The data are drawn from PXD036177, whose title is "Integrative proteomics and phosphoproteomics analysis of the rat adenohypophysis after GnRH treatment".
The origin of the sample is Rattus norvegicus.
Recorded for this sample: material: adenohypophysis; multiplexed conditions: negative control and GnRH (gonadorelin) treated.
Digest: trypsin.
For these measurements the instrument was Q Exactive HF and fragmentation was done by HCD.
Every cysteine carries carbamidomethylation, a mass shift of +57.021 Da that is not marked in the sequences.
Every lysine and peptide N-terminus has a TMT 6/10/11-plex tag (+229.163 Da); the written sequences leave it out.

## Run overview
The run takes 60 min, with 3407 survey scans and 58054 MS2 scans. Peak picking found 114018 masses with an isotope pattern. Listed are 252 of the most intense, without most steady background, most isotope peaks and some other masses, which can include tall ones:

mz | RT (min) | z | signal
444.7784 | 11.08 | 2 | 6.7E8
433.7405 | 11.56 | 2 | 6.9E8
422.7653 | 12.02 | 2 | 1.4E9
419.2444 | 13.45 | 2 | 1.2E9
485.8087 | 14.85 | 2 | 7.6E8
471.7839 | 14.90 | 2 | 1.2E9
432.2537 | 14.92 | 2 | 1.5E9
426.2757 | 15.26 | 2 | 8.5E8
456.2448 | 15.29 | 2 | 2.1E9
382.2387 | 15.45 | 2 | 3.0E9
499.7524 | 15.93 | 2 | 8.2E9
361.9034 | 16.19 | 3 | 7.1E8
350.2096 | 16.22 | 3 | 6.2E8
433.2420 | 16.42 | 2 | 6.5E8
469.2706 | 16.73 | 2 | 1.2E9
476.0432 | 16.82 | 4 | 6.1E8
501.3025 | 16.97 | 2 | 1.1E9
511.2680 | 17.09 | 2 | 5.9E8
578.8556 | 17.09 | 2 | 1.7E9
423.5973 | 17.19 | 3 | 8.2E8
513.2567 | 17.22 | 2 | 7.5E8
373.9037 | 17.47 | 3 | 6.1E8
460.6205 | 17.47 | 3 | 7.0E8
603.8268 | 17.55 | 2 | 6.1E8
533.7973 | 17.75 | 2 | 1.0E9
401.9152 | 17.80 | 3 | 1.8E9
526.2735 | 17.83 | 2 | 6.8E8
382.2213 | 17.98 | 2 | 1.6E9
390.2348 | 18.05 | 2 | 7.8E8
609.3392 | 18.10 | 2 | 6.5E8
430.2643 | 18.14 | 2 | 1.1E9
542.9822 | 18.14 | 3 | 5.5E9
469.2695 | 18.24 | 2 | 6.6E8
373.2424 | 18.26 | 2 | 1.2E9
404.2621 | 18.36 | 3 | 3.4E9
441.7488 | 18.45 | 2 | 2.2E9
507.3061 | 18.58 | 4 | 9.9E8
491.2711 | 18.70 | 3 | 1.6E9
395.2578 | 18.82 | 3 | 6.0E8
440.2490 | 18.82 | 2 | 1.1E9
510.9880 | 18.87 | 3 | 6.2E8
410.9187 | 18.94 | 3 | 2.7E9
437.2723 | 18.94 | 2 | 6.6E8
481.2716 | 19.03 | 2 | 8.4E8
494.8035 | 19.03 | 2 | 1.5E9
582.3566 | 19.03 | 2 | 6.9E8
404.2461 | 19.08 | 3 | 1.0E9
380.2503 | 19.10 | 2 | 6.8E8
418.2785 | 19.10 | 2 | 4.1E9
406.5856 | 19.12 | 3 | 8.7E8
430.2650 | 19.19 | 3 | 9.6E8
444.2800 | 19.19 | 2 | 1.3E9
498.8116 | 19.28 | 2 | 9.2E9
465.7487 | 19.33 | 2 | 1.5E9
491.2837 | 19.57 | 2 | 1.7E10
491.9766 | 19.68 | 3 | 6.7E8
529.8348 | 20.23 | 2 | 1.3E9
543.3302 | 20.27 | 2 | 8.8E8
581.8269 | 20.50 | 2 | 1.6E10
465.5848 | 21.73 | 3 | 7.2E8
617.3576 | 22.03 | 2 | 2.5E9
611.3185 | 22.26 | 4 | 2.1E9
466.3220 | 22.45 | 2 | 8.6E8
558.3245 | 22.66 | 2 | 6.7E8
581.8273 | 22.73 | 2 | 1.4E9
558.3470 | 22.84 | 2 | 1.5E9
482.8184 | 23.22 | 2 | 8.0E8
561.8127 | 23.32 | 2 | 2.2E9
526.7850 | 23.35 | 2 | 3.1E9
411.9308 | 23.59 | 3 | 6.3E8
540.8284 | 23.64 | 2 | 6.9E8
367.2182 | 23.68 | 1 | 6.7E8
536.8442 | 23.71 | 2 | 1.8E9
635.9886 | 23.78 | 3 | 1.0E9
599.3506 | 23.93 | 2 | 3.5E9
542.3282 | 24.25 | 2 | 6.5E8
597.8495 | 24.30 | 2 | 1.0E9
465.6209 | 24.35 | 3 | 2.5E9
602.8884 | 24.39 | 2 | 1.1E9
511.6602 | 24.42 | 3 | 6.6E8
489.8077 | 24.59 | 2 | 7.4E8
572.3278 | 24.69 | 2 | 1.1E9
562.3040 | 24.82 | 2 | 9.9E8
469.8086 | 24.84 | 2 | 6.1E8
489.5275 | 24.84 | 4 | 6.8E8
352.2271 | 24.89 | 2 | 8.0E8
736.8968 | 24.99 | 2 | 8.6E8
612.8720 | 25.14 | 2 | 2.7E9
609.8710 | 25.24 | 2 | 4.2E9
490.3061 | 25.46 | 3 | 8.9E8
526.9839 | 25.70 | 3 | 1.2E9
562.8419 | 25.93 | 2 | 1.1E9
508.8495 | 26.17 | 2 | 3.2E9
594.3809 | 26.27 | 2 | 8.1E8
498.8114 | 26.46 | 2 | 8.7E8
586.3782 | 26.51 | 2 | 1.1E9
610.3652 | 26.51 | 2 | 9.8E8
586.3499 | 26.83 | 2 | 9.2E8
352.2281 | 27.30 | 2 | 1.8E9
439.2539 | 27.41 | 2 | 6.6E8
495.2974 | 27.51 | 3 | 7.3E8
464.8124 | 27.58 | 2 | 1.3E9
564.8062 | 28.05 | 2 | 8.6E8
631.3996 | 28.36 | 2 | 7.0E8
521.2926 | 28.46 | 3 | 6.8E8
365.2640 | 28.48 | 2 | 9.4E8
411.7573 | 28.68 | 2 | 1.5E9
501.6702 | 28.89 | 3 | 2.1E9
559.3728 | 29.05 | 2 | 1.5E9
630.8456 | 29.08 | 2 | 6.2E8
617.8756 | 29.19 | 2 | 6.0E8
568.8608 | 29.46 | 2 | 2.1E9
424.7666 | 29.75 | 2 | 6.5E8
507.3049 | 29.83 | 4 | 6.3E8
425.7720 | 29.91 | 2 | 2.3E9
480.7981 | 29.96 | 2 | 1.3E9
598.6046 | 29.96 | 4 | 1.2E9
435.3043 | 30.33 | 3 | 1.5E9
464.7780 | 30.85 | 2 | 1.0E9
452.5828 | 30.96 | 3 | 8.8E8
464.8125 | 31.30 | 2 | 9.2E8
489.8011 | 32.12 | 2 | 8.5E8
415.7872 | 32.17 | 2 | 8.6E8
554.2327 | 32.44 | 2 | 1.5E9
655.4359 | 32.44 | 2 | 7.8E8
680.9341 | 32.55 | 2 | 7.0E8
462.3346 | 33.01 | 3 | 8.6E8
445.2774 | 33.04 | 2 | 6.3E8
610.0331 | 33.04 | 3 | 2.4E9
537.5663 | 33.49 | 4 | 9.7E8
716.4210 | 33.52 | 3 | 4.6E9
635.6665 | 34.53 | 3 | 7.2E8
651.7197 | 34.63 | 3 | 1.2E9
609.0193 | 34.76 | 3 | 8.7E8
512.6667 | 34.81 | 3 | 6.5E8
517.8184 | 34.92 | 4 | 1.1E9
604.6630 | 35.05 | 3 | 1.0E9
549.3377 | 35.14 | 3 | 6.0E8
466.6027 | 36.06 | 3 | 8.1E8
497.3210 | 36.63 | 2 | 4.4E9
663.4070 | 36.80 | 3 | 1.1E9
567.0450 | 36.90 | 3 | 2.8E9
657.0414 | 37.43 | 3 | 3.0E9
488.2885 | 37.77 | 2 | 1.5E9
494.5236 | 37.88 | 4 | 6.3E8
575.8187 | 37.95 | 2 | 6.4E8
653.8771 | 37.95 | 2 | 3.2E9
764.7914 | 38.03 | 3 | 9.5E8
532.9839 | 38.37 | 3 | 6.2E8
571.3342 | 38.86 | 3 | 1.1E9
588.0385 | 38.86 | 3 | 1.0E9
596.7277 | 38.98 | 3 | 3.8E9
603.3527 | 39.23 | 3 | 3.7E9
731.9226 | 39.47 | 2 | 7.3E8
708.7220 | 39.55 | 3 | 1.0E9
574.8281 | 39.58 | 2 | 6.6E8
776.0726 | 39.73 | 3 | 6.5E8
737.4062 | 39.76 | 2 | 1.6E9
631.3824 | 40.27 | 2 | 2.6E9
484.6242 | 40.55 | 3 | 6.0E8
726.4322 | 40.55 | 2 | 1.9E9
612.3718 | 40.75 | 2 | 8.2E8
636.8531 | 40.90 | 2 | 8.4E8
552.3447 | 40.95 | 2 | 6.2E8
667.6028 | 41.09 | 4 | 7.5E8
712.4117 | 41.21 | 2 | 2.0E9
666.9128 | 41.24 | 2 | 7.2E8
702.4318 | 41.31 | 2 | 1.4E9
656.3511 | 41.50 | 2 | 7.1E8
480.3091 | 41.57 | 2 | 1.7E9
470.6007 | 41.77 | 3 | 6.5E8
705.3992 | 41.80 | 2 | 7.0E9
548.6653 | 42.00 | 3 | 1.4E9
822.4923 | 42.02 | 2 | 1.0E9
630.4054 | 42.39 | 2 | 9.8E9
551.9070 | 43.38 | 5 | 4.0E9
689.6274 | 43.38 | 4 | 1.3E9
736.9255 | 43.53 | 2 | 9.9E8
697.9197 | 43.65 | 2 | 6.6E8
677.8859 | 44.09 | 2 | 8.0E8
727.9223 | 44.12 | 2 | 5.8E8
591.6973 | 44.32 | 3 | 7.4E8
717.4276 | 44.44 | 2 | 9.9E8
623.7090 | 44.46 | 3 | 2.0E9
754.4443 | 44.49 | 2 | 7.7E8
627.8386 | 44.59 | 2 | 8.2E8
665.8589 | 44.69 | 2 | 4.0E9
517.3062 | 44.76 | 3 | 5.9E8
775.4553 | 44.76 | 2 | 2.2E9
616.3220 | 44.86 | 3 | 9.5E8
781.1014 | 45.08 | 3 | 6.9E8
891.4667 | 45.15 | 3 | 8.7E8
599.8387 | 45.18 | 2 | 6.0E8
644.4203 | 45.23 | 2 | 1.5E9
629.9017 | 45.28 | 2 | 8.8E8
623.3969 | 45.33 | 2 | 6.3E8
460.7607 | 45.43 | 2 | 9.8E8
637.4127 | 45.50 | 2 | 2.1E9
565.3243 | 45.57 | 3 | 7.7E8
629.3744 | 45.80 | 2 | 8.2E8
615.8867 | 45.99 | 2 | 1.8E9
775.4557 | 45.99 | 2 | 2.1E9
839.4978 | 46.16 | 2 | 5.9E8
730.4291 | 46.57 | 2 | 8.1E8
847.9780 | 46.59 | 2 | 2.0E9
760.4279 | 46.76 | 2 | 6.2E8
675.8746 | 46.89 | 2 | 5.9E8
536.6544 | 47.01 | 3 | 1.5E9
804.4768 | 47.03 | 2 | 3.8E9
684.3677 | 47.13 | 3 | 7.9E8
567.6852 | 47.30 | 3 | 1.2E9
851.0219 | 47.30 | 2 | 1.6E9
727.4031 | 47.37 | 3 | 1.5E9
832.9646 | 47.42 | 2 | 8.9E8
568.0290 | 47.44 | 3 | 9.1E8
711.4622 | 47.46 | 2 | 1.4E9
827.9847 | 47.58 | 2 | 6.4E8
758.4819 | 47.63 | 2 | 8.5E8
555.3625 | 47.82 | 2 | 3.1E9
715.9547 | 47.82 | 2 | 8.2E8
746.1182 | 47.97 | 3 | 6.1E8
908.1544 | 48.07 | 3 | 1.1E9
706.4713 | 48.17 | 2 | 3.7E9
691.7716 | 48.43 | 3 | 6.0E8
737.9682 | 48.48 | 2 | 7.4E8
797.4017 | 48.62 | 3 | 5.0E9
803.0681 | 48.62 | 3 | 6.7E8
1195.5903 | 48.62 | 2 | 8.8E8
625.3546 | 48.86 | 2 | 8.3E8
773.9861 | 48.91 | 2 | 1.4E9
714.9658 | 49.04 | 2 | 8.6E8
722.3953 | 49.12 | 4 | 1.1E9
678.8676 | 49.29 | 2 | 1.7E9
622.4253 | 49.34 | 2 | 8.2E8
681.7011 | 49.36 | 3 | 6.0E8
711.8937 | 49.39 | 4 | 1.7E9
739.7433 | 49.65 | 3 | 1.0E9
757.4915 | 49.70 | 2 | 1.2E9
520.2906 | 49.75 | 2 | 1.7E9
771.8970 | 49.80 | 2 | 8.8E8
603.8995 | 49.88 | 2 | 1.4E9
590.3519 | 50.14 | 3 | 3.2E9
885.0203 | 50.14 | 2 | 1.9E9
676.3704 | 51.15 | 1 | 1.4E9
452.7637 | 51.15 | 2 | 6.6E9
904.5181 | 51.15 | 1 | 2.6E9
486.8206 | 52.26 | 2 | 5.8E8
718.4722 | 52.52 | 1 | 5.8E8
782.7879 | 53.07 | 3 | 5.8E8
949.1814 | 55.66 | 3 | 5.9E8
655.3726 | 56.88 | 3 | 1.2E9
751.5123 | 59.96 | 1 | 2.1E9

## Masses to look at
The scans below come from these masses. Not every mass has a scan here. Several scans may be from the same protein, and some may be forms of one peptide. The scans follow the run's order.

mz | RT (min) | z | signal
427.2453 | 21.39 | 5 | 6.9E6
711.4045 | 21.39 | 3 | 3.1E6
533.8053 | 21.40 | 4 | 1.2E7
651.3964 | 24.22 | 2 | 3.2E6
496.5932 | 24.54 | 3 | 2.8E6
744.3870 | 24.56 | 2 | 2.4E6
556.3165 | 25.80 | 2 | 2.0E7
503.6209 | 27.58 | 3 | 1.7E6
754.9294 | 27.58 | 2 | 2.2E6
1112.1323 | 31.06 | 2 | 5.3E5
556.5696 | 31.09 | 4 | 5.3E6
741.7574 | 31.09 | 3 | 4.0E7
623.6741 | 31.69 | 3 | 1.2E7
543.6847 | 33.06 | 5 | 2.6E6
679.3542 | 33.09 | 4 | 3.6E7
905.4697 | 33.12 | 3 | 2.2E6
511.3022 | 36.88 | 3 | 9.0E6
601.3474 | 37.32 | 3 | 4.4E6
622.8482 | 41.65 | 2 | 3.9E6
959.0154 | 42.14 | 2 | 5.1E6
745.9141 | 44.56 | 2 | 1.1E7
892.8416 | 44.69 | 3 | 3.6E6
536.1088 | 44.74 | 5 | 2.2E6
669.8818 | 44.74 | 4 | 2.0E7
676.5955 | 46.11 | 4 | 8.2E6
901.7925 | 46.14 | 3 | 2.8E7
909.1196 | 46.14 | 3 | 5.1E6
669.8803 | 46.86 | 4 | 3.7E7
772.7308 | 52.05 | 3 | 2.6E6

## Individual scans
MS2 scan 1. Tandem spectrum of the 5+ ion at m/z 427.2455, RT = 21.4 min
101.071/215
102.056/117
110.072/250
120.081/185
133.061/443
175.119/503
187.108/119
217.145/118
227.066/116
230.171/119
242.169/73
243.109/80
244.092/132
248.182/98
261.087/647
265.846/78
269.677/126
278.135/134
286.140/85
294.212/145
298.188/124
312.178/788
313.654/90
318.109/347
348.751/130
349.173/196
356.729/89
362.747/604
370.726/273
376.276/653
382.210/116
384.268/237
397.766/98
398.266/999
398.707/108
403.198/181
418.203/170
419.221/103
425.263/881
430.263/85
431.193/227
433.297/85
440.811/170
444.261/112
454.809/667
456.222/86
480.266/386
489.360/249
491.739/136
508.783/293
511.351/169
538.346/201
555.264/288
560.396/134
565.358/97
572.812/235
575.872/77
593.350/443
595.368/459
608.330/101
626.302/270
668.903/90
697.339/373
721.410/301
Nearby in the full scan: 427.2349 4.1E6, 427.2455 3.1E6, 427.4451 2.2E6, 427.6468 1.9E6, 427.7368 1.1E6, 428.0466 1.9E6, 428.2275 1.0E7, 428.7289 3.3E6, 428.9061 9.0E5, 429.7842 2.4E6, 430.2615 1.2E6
Peak annotations:
175.119  y1+ +R
418.203  y3+ +QD
555.264  y4+ +H
278.135  y4++
626.302  y5+ +A
313.654  y5++
697.339  y6+ +A
349.173  y6++
398.707  y7++ +V
456.222  y8++ +D
491.739  y9++ +A
362.747  b2++ +KH
242.169  b2+++
398.266  b3++ +A
265.846  b3+++
454.809  b4++ +L
511.351  b5++ +L
575.872  b6++ +E
668.903  b8++ +AD
286.140  ADV internal
101.071  immonium Q
102.056  immonium E
110.072  immonium H
230.171  intact tag
Peptide matches: {"KHALLEADVAAHQDR": 0.99}

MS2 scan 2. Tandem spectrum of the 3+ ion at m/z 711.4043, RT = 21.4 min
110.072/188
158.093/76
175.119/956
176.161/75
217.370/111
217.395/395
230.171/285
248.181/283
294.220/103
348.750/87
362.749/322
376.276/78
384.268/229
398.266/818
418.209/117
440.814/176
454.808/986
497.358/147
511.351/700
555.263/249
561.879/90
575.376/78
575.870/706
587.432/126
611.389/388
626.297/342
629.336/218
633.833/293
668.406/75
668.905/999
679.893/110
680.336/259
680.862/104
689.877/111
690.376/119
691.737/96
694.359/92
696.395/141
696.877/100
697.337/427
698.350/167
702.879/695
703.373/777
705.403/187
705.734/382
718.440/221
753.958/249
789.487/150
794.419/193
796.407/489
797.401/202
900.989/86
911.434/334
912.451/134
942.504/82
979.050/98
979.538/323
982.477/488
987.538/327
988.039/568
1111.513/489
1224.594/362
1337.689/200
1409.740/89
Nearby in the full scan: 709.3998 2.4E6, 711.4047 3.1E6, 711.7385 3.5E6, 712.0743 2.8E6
The same neutral mass as scan 1, at another charge and at about the same time. Recurring here: that scan's b5++, b6++, b8++, y1+, y3+, y4+, y5+ and y6+.
Peak annotations:
175.119  y1+ +R
418.209  y3+ +QD
555.263  y4+ +H
626.297  y5+ +A
697.337  y6+ +A
796.407  y7+ +V
911.434  y8+ +D
982.477  y9+ +A
1111.513  y10+ +E
1224.594  y11+ +L
1337.689  y12+ +L
587.432  b1+ +K
294.220  b1++
362.749  b2++ +H
398.266  b3++ +A
454.808  b4++ +L
511.351  b5++ +L
575.870  b6++ +E
611.389  b7++ +A
668.905  b8++ +D
718.440  b9++ +V
753.958  b10++ +A
789.487  b11++ +A
979.538  b14++ +HQD
158.093  y1-NH3+
705.403  prec-H2O+++
705.734  prec-NH3+++
110.072  immonium H
230.171  intact tag
Peptide matches: {"KHALLEADVAAHQDR": 0.99}

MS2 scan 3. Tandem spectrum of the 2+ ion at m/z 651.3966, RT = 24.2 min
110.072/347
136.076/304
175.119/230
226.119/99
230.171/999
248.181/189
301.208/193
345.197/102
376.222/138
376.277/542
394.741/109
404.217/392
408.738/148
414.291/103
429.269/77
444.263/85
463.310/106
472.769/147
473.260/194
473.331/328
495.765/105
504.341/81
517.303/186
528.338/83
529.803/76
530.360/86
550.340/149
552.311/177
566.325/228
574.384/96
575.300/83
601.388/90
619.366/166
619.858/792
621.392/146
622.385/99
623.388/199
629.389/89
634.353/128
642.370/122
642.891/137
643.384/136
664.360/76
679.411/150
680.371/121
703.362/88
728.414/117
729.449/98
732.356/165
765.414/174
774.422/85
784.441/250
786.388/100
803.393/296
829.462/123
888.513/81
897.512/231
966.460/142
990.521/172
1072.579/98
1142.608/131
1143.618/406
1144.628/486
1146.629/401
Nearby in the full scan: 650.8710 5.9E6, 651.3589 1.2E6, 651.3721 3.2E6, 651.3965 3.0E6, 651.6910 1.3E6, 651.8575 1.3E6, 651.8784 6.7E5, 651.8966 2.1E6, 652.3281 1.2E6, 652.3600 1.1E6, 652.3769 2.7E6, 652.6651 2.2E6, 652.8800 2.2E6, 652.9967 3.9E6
Peak annotations:
376.277  y1+ +K
473.331  y2+ +P
574.384  y3+ +T
888.513  y6+ +NAE
301.208  b1+ +A
414.291  b2+ +L
528.338  b3+ +N
728.414  b5+ +AE
829.462  b6+ +T
642.891  prec-NH3++
230.171  intact tag
Peptide matches: {"ALNAETPK": 0.90}

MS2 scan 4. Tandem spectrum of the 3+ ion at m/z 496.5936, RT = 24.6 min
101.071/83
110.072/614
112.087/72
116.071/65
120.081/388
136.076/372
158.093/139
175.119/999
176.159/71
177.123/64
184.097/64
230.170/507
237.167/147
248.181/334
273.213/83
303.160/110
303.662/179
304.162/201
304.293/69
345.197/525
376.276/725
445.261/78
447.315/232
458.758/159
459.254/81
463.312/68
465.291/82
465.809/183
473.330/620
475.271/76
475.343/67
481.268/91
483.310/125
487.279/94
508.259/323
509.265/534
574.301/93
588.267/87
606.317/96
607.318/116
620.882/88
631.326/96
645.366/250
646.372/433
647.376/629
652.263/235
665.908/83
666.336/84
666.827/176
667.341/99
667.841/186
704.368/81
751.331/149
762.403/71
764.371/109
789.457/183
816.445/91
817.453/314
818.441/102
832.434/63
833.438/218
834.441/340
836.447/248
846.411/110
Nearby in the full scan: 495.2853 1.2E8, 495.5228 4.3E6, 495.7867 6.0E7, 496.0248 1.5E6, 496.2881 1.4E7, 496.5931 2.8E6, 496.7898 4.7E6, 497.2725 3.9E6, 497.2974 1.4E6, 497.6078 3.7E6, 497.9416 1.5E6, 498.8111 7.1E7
Peak annotations:
376.276  y1+ +K
473.330  y2+ +P
237.167  y2++
652.263  b3+ +CM(+15.99)D
751.331  b4+ +V
588.267  b3-CH4SO+
136.076  immonium Y
230.170  intact tag
Peptide matches: {"CM(+15.99)DVYTPK": 0.95}

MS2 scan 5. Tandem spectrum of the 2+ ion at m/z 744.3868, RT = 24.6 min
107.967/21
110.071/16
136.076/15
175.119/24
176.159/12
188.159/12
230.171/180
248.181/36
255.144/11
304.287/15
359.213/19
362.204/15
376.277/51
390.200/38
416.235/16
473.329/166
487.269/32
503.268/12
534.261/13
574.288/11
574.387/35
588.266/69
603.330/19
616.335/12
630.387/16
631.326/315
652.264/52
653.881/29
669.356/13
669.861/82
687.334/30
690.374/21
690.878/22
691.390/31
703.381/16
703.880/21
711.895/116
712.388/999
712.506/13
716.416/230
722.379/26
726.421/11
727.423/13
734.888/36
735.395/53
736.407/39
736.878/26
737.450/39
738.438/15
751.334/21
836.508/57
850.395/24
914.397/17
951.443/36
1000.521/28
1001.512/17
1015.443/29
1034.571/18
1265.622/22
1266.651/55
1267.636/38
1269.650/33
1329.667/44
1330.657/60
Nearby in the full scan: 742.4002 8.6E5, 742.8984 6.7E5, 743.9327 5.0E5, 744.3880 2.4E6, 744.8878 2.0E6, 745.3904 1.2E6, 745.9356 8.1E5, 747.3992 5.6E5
Same neutral mass as scan 4, in a different charge state and at about the same time. The peaks in common include scan 4's b3+, b4+, y1+ and y2+.
Peak annotations:
376.277  y1+ +K
473.329  y2+ +P
836.508  y5+ +VYT
390.200  b1+ +C
652.264  b3+ +M(+15.99)D
751.334  b4+ +V
914.397  b5+ +Y
1015.443  b6+ +T
1034.571  y7-CH4SO+
588.266  b3-CH4SO+
687.334  b4-CH4SO+
850.395  b5-CH4SO+
951.443  b6-CH4SO+
362.204  a1+
712.388  prec-CH4SO++
136.076  immonium Y
230.171  intact tag
Peptide matches: {"CM(+15.99)DVYTPK": 0.90}

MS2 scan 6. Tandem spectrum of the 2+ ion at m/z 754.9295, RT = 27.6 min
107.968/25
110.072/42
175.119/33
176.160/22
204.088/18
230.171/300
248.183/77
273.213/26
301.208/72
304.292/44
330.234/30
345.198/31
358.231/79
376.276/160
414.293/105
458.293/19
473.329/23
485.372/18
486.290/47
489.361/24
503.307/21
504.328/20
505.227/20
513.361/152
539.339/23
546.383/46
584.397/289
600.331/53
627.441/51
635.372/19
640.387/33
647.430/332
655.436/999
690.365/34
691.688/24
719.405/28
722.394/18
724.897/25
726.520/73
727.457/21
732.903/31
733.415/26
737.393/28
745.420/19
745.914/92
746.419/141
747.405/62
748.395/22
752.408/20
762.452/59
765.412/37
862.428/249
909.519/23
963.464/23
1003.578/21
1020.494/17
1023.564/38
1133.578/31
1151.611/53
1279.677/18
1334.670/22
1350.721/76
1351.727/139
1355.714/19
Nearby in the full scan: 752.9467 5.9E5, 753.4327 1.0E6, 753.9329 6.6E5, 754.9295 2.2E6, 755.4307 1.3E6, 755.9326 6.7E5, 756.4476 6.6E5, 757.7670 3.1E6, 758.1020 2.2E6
Peak annotations:
376.276  y1+ +K
489.361  y2+ +I
546.383  y3+ +G
647.430  y4+ +T
762.452  y5+ +N(+0.98)
909.519  y6+ +F
1023.564  y7+ +N
1151.611  y8+ +Q
358.231  b1+ +Q
486.290  b2+ +Q
600.331  b3+ +N
747.405  b4+ +F
862.428  b5+ +N(+0.98)
963.464  b6+ +T
1020.494  b7+ +G
1133.578  b8+ +I
745.420  y5-NH3+
330.234  a1+
458.293  a2+
719.405  a4+
745.914  prec-H2O++
746.419  prec-NH3++
230.171  intact tag
Peptide matches: {"QQNFN(+0.98)TGIK": 0.99}

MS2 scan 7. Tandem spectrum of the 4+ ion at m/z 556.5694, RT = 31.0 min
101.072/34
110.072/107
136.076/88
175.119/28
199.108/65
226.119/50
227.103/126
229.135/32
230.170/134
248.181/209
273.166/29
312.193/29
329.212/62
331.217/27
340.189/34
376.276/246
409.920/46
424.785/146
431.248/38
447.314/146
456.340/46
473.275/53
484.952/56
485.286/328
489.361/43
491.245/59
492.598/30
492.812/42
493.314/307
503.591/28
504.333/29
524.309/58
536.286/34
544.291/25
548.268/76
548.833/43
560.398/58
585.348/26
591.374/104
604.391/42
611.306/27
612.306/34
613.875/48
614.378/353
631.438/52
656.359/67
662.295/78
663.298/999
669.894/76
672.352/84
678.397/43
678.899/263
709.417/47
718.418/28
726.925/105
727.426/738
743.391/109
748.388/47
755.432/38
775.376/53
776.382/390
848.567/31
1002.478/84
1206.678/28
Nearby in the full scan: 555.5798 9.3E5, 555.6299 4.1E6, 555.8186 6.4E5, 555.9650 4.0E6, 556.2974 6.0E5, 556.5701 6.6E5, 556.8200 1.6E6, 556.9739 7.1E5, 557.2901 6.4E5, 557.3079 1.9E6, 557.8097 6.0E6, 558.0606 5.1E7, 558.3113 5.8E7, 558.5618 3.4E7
Peak annotations:
376.276  y1+ +K
447.314  y2+ +A
560.398  y3+ +L
631.438  y4+ +A
585.348  y9++
544.291  b3+ +EQG
672.352  b4+ +Q
743.391  b5+ +A
331.217  a1+
101.072  immonium Q
230.170  intact tag
Peptide matches: {"EQGQAPITPQQGQALAK": 0.90}

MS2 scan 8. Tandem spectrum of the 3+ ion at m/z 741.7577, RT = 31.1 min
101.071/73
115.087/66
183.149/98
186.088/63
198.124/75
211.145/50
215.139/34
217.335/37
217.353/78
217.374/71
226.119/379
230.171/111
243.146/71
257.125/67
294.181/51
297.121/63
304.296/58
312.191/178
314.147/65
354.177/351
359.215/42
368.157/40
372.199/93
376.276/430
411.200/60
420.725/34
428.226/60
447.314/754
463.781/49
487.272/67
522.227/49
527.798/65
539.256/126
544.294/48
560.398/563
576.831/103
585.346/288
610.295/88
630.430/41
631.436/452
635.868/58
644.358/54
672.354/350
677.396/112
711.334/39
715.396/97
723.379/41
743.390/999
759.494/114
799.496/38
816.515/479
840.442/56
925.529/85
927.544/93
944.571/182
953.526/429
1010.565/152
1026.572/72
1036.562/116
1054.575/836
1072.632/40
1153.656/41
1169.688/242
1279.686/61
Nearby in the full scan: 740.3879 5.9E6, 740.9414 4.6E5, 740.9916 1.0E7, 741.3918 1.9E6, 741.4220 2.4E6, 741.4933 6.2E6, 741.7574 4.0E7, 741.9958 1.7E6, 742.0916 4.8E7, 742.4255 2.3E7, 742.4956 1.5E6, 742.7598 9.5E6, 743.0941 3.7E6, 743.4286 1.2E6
The same neutral mass as scan 7, at another charge and at about the same time. The peaks in common include that scan's b3+, b4+, b5+, y1+, y2+, y3+, y4+ and y9++.
Peak annotations:
376.276  y1+ +K
447.314  y2+ +A
560.398  y3+ +L
631.436  y4+ +A
759.494  y5+ +Q
816.515  y6+ +G
944.571  y7+ +Q
1072.632  y8+ +Q
1169.688  y9+ +P
585.346  y9++
635.868  y10++ +T
359.215  b1+ +E
487.272  b2+ +Q
544.294  b3+ +G
672.354  b4+ +Q
743.390  b5+ +A
840.442  b6+ +P
953.526  b7+ +I
1054.575  b8+ +T
1279.686  b10+ +PQ
799.496  y6-NH3+
927.544  y7-NH3+
576.831  y9-NH3++
1036.562  b8-H2O+
644.358  a4+
715.396  a5+
925.529  a7+
183.149  PI-CO internal
186.088  QG internal
198.124  PQ-CO internal
211.145  PI internal
215.139  IT internal
226.119  PQ internal
257.125  QQ internal
294.181  PIT-H2O internal
312.191  PIT internal
314.147  QGQ internal
354.177  PQQ internal
411.200  PQQG internal
539.256  PQQGQ internal
610.295  PQQGQA internal
101.071  immonium Q
230.171  intact tag
Peptide matches: {"EQGQAPITPQQGQALAK": 0.99}

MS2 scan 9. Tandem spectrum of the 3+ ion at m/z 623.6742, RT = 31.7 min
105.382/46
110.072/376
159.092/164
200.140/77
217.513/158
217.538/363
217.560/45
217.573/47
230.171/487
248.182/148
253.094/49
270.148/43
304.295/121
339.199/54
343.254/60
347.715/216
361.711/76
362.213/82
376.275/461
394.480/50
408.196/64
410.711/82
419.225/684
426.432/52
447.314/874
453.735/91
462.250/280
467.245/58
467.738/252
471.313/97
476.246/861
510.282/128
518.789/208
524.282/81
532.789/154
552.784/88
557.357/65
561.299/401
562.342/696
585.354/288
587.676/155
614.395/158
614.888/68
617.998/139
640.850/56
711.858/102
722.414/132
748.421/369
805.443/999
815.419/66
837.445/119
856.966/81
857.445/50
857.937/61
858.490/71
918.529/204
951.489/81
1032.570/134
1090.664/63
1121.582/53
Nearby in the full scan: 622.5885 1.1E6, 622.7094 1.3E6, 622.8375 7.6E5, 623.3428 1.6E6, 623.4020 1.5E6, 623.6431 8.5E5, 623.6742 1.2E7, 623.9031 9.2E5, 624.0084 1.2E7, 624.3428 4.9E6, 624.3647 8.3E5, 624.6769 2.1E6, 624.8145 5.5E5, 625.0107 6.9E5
Peak annotations:
376.275  y1+ +K
447.314  y2+ +A
562.342  y3+ +D
748.421  y4+ +W
805.443  y5+ +G
918.529  y6+ +L
1032.570  y7+ +N
343.254  b1+ +I
471.313  b2+ +Q
585.354  b3+ +N
722.414  b4+ +H
361.711  b4++
837.445  b5+ +D
419.225  b5++
951.489  b6+ +N
476.246  b6++
532.789  b7++ +L
1121.582  b8+ +G
561.299  b8++
711.858  b10++ +WD
410.711  b5-NH3++
467.245  b6-H2O++
467.738  b6-NH3++
524.282  b7-NH3++
552.784  b8-NH3++
557.357  a3+
617.998  prec-NH3+++
253.094  HD internal
110.072  immonium H
159.092  immonium W
230.171  intact tag
Peptide matches: {"IQNHDNLGWDAK": 0.99}

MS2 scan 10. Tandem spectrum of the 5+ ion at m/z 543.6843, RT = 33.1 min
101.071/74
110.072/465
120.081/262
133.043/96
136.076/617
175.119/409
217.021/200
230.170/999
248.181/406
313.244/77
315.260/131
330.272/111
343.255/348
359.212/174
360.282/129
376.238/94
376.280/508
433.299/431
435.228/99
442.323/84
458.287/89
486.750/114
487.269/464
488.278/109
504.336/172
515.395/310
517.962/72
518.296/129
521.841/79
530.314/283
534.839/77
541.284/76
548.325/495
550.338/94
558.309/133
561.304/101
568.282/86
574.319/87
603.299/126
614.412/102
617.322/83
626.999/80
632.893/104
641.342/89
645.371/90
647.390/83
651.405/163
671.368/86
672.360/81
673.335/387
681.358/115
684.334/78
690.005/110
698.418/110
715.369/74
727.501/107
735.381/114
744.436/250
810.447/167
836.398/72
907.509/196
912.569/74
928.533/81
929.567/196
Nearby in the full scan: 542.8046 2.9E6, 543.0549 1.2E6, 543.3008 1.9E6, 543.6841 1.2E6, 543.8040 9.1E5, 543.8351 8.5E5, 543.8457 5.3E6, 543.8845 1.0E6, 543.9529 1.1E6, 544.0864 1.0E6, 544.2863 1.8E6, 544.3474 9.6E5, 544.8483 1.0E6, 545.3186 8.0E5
Peak annotations:
376.280  y1+ +K
433.299  y2+ +G
548.325  y3+ +D
647.390  y4+ +V
810.447  y5+ +Y
907.509  y6+ +P
632.893  y7++ +K
698.418  y8++ +M
626.999  y12+++
681.358  y13+++ +Y
359.212  b1+ +E
487.269  b2+ +Q
558.309  b3+ +A
673.335  b4+ +D
836.398  b5+ +Y
603.299  b11+++
690.005  b13+++ +PY
541.284  b3-NH3+
530.314  a3+
101.071  immonium Q
110.072  immonium H
133.043  immonium C(cam)
136.076  immonium Y
230.170  intact tag
Peptide matches: {"EQADYCVSHMKPYVDGK": 0.99}

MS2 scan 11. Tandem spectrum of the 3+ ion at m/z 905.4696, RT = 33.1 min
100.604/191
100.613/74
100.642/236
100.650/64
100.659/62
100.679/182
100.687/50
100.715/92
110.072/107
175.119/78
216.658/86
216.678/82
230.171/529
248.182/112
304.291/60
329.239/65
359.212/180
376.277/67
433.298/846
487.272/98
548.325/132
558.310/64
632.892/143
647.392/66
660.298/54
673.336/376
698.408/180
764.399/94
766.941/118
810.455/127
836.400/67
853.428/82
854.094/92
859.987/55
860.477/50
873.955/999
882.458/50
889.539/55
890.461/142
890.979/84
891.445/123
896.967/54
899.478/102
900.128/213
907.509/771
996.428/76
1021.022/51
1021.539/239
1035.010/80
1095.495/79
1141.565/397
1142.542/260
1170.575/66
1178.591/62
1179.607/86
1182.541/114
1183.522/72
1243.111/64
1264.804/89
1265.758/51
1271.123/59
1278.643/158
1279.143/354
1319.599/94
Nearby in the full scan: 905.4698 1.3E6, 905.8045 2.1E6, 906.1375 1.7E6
Same neutral mass as scan 10, at another charge and at about the same time. The peaks in common include that scan's y1+, y2+, y3+, y4+, y5+, y6+, y7++ and y8++.
Peak annotations:
376.277  y1+ +K
433.298  y2+ +G
548.325  y3+ +D
647.392  y4+ +V
810.455  y5+ +Y
907.509  y6+ +P
632.892  y7++ +K
698.408  y8++ +M
766.941  y9++ +H
859.987  y11++ +VS
1021.539  y13++ +YC
1178.591  y16++ +QAD
359.212  b1+ +E
487.272  b2+ +Q
558.310  b3+ +A
673.336  b4+ +D
836.400  b5+ +Y
996.428  b6+ +C
1095.495  b7+ +V
1182.541  b8+ +S
1319.599  b9+ +H
660.298  b9++
1141.565  b15++
110.072  immonium H
230.171  intact tag
Peptide matches: {"EQADYCVSHMKPYVDGK": 0.99}

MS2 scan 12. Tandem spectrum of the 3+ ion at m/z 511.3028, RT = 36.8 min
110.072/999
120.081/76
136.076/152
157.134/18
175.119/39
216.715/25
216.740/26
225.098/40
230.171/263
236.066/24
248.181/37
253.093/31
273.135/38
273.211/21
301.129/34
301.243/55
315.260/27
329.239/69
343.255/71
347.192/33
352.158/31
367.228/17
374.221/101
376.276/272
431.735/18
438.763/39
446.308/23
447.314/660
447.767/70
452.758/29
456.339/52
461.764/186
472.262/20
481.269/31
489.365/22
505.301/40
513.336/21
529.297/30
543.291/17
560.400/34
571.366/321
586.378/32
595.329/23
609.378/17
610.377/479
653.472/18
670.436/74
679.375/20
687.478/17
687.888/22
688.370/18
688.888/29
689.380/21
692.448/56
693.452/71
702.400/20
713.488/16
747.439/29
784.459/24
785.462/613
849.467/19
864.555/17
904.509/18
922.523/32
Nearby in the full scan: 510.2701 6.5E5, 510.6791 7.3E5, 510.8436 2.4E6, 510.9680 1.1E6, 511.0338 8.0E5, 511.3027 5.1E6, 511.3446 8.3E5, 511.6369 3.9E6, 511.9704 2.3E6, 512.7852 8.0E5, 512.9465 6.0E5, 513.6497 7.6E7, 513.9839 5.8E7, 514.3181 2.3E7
Peak annotations:
376.276  y1+ +K
447.314  y2+ +A
610.377  y3+ +Y
747.439  y4+ +H
374.221  y4++
431.735  y5++ +N(+0.98)
481.269  y6++ +V
595.329  y8++ +ID
343.255  b1+ +L
456.339  b2+ +I
571.366  b3+ +D
670.436  b4+ +V
785.462  b5+ +N(+0.98)
922.523  b6+ +H
461.764  b6++
543.291  b7++ +Y
904.509  b6-H2O+
452.758  b6-H2O++
315.260  a1+
505.301  prec-H2O+++
225.098  N(+0.98)H-CO internal
253.093  N(+0.98)H internal
273.135  HY-CO internal
301.129  HY internal
110.072  immonium H
136.076  immonium Y
230.171  intact tag
Peptide matches: {"LIDVN(+0.98)HYAK": 0.99}

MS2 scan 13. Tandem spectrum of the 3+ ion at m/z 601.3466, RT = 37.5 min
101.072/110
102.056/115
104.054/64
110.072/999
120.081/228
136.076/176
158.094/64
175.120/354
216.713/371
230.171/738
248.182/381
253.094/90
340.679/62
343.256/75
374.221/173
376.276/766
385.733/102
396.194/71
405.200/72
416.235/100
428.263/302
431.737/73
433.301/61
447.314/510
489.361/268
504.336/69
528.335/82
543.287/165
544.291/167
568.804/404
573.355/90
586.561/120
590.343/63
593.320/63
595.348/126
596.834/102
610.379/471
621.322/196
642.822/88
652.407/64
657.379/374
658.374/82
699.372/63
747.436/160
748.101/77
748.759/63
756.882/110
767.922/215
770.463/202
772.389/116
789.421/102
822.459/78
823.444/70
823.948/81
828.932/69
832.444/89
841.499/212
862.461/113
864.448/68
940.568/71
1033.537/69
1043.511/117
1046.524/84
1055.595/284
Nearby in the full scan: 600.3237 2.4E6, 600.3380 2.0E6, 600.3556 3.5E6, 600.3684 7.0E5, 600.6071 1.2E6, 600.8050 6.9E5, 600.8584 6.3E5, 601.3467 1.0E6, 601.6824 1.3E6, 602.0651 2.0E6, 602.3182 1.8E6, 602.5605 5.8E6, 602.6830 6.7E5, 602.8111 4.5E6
Peak annotations:
376.276  y1+ +K
447.314  y2+ +A
610.379  y3+ +Y
747.436  y4+ +H
374.221  y4++
862.461  y5+ +D
431.737  y5++
416.235  b2+ +AD
544.291  b3+ +Q
657.379  b4+ +L
770.463  b5+ +I
841.499  b6+ +A
940.568  b7+ +V
1055.595  b8+ +D
596.834  b9++ +H
595.348  prec-H2O+++
253.094  DH internal
101.072  immonium Q
110.072  immonium H
136.076  immonium Y
230.171  intact tag
Peptide matches: {"ADQLIAVDHYAK": 0.99}

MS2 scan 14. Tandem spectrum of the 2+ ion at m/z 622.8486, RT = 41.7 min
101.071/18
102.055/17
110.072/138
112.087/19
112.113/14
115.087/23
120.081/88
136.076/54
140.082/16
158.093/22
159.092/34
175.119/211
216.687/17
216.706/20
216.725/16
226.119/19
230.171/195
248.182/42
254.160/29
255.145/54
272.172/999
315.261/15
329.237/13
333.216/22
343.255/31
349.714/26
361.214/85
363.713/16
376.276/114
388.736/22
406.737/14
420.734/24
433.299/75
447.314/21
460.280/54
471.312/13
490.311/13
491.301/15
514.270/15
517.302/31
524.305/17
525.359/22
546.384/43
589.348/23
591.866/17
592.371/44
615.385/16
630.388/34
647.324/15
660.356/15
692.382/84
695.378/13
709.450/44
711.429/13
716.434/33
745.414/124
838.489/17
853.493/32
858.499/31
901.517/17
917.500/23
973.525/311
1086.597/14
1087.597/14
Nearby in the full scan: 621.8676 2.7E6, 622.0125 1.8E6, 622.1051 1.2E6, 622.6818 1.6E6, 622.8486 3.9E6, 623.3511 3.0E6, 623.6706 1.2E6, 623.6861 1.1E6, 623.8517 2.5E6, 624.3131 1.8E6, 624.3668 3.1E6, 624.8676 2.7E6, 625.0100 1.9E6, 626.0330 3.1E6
Peak annotations:
175.119  y1+ +R
272.172  y2+ +P
361.214  b1+ +M
460.280  b2+ +V
517.302  b3+ +G
630.388  b4+ +L
745.414  b5+ +D
858.499  b6+ +I
973.525  b7+ +D
158.093  y1-NH3+
254.160  y2-H2O+
255.145  y2-NH3+
333.216  a1+
112.087  immonium R-NH3
230.171  intact tag
Peptide matches: {"MVGLDIDPR": 0.99}
Another precursor seems to contribute: FLSDPQVHTVLVER, 3+, precursor 623.69. Ions: y5+ 615.385, b4+ 692.382, y6+ 716.434, y7+ 853.493, b6+ 917.500

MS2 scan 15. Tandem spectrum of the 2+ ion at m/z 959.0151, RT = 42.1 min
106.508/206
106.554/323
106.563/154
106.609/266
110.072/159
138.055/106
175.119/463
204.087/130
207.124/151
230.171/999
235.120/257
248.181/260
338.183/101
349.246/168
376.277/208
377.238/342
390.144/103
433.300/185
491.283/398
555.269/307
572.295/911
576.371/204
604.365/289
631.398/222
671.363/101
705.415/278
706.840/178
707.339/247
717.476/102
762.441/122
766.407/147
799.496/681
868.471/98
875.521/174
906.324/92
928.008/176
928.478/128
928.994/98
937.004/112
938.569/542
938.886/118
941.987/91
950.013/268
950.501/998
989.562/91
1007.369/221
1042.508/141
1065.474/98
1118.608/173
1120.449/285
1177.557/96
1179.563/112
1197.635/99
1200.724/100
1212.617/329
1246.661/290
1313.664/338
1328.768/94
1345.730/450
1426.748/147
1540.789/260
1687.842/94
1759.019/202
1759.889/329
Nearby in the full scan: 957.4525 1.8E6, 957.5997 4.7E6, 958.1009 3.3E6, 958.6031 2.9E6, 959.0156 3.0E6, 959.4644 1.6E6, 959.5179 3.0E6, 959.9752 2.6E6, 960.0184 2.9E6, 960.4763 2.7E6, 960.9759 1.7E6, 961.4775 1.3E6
Peak annotations:
175.119  y1+ +R
338.183  y2+ +Y
572.295  y4+ +PH
671.363  y5+ +V
1042.508  y8+ +NEQ
1212.617  y10+ +GL
1313.664  y11+ +T
1426.748  y12+ +L
1540.789  y13+ +N
377.238  b1+ +F
491.283  b2+ +N
604.365  b3+ +L
705.415  b4+ +T
762.441  b5+ +G
875.521  b6+ +L
989.562  b7+ +N
1118.608  b8+ +E
1246.661  b9+ +Q
1345.730  b10+ +V
555.269  y4-NH3+
349.246  a1+
576.371  a3+
950.013  prec-H2O++
950.501  prec-NH3++
207.124  PH-CO internal
235.120  PH internal
110.072  immonium H
230.171  intact tag
Peptide matches: {"FNLTGLNEQVPHYR": 0.99}

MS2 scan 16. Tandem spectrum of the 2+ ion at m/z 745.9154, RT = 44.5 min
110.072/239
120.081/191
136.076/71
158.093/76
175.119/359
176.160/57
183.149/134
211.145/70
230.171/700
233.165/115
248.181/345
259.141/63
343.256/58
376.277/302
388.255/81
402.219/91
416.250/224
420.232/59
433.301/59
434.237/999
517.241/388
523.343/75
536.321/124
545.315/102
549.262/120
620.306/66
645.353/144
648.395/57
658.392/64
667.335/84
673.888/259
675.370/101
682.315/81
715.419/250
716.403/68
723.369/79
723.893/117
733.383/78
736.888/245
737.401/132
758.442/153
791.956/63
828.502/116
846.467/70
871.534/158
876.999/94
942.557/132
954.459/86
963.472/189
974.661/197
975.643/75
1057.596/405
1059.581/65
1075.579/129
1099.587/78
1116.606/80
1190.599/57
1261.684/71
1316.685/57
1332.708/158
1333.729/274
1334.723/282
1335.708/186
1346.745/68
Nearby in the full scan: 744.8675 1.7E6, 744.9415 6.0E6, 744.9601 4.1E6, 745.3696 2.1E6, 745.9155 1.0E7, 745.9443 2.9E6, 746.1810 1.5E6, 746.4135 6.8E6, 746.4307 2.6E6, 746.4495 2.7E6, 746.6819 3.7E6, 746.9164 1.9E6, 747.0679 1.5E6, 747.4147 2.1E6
Peak annotations:
175.119  y1+ +R
434.237  y4+ +SAT
549.262  y5+ +N(+0.98)
620.306  y6+ +A
733.383  y7+ +L
846.467  y8+ +L
1075.579  y10+ +TQ
416.250  b1+ +W
645.353  b3+ +TQ
758.442  b4+ +L
871.534  b5+ +L
942.557  b6+ +A
1057.596  b7+ +N(+0.98)
1316.685  b10+ +SAT
158.093  y1-NH3+
259.141  y2-NH3+
388.255  a1+
737.401  prec-NH3++
230.171  intact tag
Peptide matches: {"WTQLLAN(+0.98)SATR": 0.99}

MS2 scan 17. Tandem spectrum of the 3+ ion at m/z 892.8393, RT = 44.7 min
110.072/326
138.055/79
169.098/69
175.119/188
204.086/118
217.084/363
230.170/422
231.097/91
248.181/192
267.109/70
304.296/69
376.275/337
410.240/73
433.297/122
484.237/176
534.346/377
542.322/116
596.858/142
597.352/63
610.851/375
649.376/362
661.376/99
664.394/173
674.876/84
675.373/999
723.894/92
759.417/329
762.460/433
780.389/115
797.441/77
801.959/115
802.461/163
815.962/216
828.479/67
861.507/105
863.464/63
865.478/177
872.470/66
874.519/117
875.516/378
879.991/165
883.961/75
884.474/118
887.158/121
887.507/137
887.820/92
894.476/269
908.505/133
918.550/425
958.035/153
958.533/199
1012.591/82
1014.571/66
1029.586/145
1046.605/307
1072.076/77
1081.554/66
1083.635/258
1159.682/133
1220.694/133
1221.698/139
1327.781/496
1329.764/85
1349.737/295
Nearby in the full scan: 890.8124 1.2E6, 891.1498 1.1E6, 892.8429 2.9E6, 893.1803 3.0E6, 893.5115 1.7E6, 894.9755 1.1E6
Peak annotations:
376.275  y1+ +K
433.297  y2+ +G
534.346  y3+ +T
649.376  y4+ +D
762.460  y5+ +L
918.550  y7+ +GV
1046.605  y8+ +Q
1159.682  y9+ +I
1327.781  y11+ +PA
664.394  y11++
797.441  y13++ +HE
828.479  b5+
1012.591  b7+ +LA
1083.635  b8+ +A
542.322  b8++
1220.694  b9+ +H
610.851  b9++
1349.737  b10+ +E
675.373  b10++
723.894  b11++ +P
759.417  b12++ +A
815.962  b13++ +I
879.991  b14++ +Q
908.505  b15++ +G
958.035  b16++ +V
1014.571  b17++ +L
1029.586  y8-NH3+
887.158  prec-NH3+++
169.098  PA internal
217.084  DT internal
267.109  HE internal
410.240  PAIQ internal
110.072  immonium H
230.170  intact tag
958.533  b16++ iso1
1221.698  b9+ iso1
Peptide matches: {"RLEAELAAHEPAIQGVLDTGK": 0.99}

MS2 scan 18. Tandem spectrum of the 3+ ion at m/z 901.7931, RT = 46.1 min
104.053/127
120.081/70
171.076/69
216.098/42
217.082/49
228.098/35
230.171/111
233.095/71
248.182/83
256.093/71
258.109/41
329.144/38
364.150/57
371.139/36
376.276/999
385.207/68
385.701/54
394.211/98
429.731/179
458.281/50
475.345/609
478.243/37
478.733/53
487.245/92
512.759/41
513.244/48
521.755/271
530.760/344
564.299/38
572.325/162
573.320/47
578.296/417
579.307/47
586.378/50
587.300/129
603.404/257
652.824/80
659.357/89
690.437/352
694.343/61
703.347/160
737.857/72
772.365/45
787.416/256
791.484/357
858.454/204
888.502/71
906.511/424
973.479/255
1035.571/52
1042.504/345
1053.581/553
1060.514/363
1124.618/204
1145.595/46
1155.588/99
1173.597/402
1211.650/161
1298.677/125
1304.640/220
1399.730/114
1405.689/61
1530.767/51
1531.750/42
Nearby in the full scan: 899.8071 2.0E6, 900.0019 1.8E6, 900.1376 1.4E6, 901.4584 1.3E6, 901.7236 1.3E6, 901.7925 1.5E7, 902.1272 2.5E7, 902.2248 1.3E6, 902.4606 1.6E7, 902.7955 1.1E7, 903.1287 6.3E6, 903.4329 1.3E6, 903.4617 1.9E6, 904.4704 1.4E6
Peak annotations:
376.276  y1+ +K
475.345  y2+ +V
603.404  y3+ +Q
690.437  y4+ +S
791.484  y5+ +T
906.511  y6+ +D
1053.581  y7+ +F
1124.618  y8+ +A
1211.650  y9+ +S
1298.677  y10+ +S
1399.730  y11+ +T
1530.767  y12+ +M
458.281  b2+ +DL
572.325  b3+ +N
659.357  b4+ +S
787.416  b5+ +Q
858.454  b6+ +A
973.479  b7+ +D
1060.514  b8+ +S
1173.597  b9+ +L
1304.640  b10+ +M
1405.689  b11+ +T
586.378  y3-NH3+
888.502  y6-H2O+
1035.571  y7-H2O+
1042.504  b8-H2O+
1155.588  b9-H2O+
1145.595  a9+
216.098  SQ internal
217.082  DT internal
233.095  MT internal
364.150  FDT internal
104.053  immonium M
120.081  immonium F
230.171  intact tag
Peptide matches: {"DLNSQADSLMTSSAFDTSQVK": 0.99}

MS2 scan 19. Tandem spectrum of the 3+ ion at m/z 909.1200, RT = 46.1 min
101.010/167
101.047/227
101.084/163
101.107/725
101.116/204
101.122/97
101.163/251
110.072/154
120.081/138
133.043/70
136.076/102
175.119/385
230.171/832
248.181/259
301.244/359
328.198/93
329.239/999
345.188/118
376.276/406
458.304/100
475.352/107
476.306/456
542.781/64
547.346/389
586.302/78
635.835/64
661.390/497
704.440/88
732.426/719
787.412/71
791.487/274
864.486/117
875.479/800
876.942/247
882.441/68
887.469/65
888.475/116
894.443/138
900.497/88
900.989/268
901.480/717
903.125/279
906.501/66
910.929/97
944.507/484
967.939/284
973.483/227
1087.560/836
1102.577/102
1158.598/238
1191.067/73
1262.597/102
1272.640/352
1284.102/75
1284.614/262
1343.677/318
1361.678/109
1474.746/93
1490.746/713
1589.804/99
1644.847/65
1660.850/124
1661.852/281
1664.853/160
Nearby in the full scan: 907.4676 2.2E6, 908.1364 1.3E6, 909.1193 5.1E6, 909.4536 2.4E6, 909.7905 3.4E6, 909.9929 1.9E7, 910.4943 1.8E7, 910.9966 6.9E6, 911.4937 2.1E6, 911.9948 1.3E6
Peak annotations:
376.276  y1+ +K
475.352  y2+ +V
791.487  y5+ +TSQ
876.942  y14++
1191.067  y20++
787.412  b5+
973.483  b7+ +AD
903.125  prec-H2O+++
120.081  immonium F
230.171  intact tag
Peptide matches: {"DLNSQADSLMTSSAFDTSQVK plus a sodium ion in place of a proton (+21.982 Da), site not determined": 0.40}

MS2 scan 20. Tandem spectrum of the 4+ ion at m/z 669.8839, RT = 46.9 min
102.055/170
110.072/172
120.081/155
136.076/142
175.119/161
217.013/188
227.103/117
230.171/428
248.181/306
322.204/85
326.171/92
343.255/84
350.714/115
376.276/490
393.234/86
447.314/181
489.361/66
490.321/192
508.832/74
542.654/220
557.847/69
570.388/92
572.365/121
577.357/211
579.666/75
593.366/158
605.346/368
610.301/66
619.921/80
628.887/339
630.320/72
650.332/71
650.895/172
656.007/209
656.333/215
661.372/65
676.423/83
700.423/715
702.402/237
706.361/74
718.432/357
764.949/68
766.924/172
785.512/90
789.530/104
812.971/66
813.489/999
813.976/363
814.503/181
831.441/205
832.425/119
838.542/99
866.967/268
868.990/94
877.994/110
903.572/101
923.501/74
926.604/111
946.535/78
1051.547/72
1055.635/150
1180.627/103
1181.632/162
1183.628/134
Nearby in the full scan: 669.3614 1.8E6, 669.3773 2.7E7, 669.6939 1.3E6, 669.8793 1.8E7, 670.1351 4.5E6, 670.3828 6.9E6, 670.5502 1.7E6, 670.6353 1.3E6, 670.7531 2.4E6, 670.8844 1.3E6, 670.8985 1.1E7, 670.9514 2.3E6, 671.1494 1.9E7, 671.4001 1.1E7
Peak annotations:
376.276  y1+ +K
490.321  y2+ +N
605.346  y3+ +D
718.432  y4+ +L
557.847  b6++
593.366  b7++ +A
628.887  b8++ +A
702.402  b9++ +M(+15.99)
766.924  b10++ +E
831.441  b11++ +E
866.967  b12++ +A
923.501  b13++ +L
700.423  y4-H2O+
350.714  y4-H2O++
102.055  immonium E
230.171  intact tag
Peptide matches: {"KIEDLGAAM(+15.99)EEALILDNK": 0.98}

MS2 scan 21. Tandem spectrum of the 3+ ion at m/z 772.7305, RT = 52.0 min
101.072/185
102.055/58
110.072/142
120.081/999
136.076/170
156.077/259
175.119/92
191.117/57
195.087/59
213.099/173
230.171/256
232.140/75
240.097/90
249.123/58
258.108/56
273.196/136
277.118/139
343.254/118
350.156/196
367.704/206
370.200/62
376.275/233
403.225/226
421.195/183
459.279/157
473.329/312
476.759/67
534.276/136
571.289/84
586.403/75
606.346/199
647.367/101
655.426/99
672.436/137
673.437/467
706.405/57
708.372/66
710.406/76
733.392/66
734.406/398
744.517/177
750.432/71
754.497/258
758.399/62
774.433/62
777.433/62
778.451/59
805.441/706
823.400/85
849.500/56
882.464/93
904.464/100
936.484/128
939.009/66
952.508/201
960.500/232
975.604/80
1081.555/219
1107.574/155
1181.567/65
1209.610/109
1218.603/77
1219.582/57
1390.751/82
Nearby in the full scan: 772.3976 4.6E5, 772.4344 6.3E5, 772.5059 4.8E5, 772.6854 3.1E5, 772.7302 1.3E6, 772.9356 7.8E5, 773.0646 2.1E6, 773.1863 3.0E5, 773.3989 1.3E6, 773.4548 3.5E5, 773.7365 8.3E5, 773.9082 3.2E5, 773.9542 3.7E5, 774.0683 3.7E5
Peak annotations:
156.077  y1+ +H
213.099  y2+ +G
350.156  y3+ +H
421.195  y4+ +A
534.276  y5+ +L
647.367  y6+ +L
960.500  y9+ +GQQ
1107.574  y10+ +F
459.279  b3+ +AGT
606.346  b4+ +F
734.406  b5+ +Q
805.441  b6+ +A
952.508  b7+ +F
1081.555  b8+ +E
1209.610  b9+ +Q
195.087  y2-H2O+
758.399  y7-NH3+
1218.603  y11-NH3+
240.097  EQ-H2O internal
249.123  TF internal
258.108  EQ internal
277.118  FE internal
101.072  immonium Q
102.055  immonium E
110.072  immonium H
120.081  immonium F
230.171  intact tag
Peptide matches: {"AGTFQAFEQFGQQLLAHGH": 0.99}

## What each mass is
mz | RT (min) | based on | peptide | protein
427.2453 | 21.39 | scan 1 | KHALLEADVAAHQDR | Sptan1
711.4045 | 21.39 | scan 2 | KHALLEADVAAHQDR | Sptan1
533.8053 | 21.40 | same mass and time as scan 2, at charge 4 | KHALLEADVAAHQDR | Sptan1
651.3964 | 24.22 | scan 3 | ALNAETPK | Mepce
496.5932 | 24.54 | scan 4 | CM(+15.99)DVYTPK | Csnk2b
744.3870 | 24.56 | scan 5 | CM(+15.99)DVYTPK | Csnk2b
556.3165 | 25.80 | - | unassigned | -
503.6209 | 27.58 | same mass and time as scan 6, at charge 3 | QQNFN(+0.98)TGIK | Sptan1
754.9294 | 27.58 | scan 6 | QQNFN(+0.98)TGIK | Sptan1
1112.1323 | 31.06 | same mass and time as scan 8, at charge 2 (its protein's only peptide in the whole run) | EQGQAPITPQQGQALAK | Rhog (rests on one peptide)
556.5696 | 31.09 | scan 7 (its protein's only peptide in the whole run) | EQGQAPITPQQGQALAK | Rhog (rests on one peptide)
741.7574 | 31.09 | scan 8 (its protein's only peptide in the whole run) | EQGQAPITPQQGQALAK | Rhog (rests on one peptide)
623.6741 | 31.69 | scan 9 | IQNHDNLGWDAK | Abcb7
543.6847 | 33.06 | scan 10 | EQADYCVSHMKPYVDGK | Sptan1
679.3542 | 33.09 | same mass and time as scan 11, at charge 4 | EQADYCVSHMKPYVDGK | Sptan1
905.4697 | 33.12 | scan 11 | EQADYCVSHMKPYVDGK | Sptan1
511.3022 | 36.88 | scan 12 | LIDVN(+0.98)HYAK | Sptan1
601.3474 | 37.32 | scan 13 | ADQLIAVDHYAK | Sptan1
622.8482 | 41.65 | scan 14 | MVGLDIDPR | Mepce
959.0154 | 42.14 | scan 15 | FNLTGLNEQVPHYR | Csnk2b
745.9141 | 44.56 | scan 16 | WTQLLAN(+0.98)SATR | Sptan1
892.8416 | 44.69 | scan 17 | RLEAELAAHEPAIQGVLDTGK | Sptan1
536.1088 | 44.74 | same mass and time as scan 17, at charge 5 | RLEAELAAHEPAIQGVLDTGK | Sptan1
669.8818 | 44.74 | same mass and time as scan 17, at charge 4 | RLEAELAAHEPAIQGVLDTGK | Sptan1
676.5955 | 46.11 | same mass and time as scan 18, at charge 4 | DLNSQADSLMTSSAFDTSQVK | Sptan1
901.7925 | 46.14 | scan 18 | DLNSQADSLMTSSAFDTSQVK | Sptan1
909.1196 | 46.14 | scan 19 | DLNSQADSLMTSSAFDTSQVK and a sodium ion in place of a proton (+21.982 Da), position not fixed by the fragments (only a guess) | Sptan1, if the peptide is right
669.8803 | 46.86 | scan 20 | KIEDLGAAM(+15.99)EEALILDNK | Sptan1
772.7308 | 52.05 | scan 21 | AGTFQAFEQFGQQLLAHGH | Sptan1

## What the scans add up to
- Scans 1, 2, 6, 10, 11, 12, 13, 16, 17, 18, 20 and 21: 10 peptides of Spectrin alpha chain, non-erythrocytic 1 (Sptan1, P16086). These scans cover residues 638-646, 719-733, 1392-1410, 1508-1519, 1660-1668, 1716-1736, 1808-1828, 2065-2075, 2264-2281 and 2436-2452 of its 2472 residues. Scan 19 may belong here too.
- Scans 3 and 14: 2 peptides of RNA methyltransferase (Mepce, G3V656). These scans cover residues 183-190 and 441-449 of its 673 residues.
- Scans 4, 5 and 15: 2 peptides of Casein kinase II subunit beta (Csnk2b, P67874). These scans cover residues 34-47 and 140-147 of its 215 residues.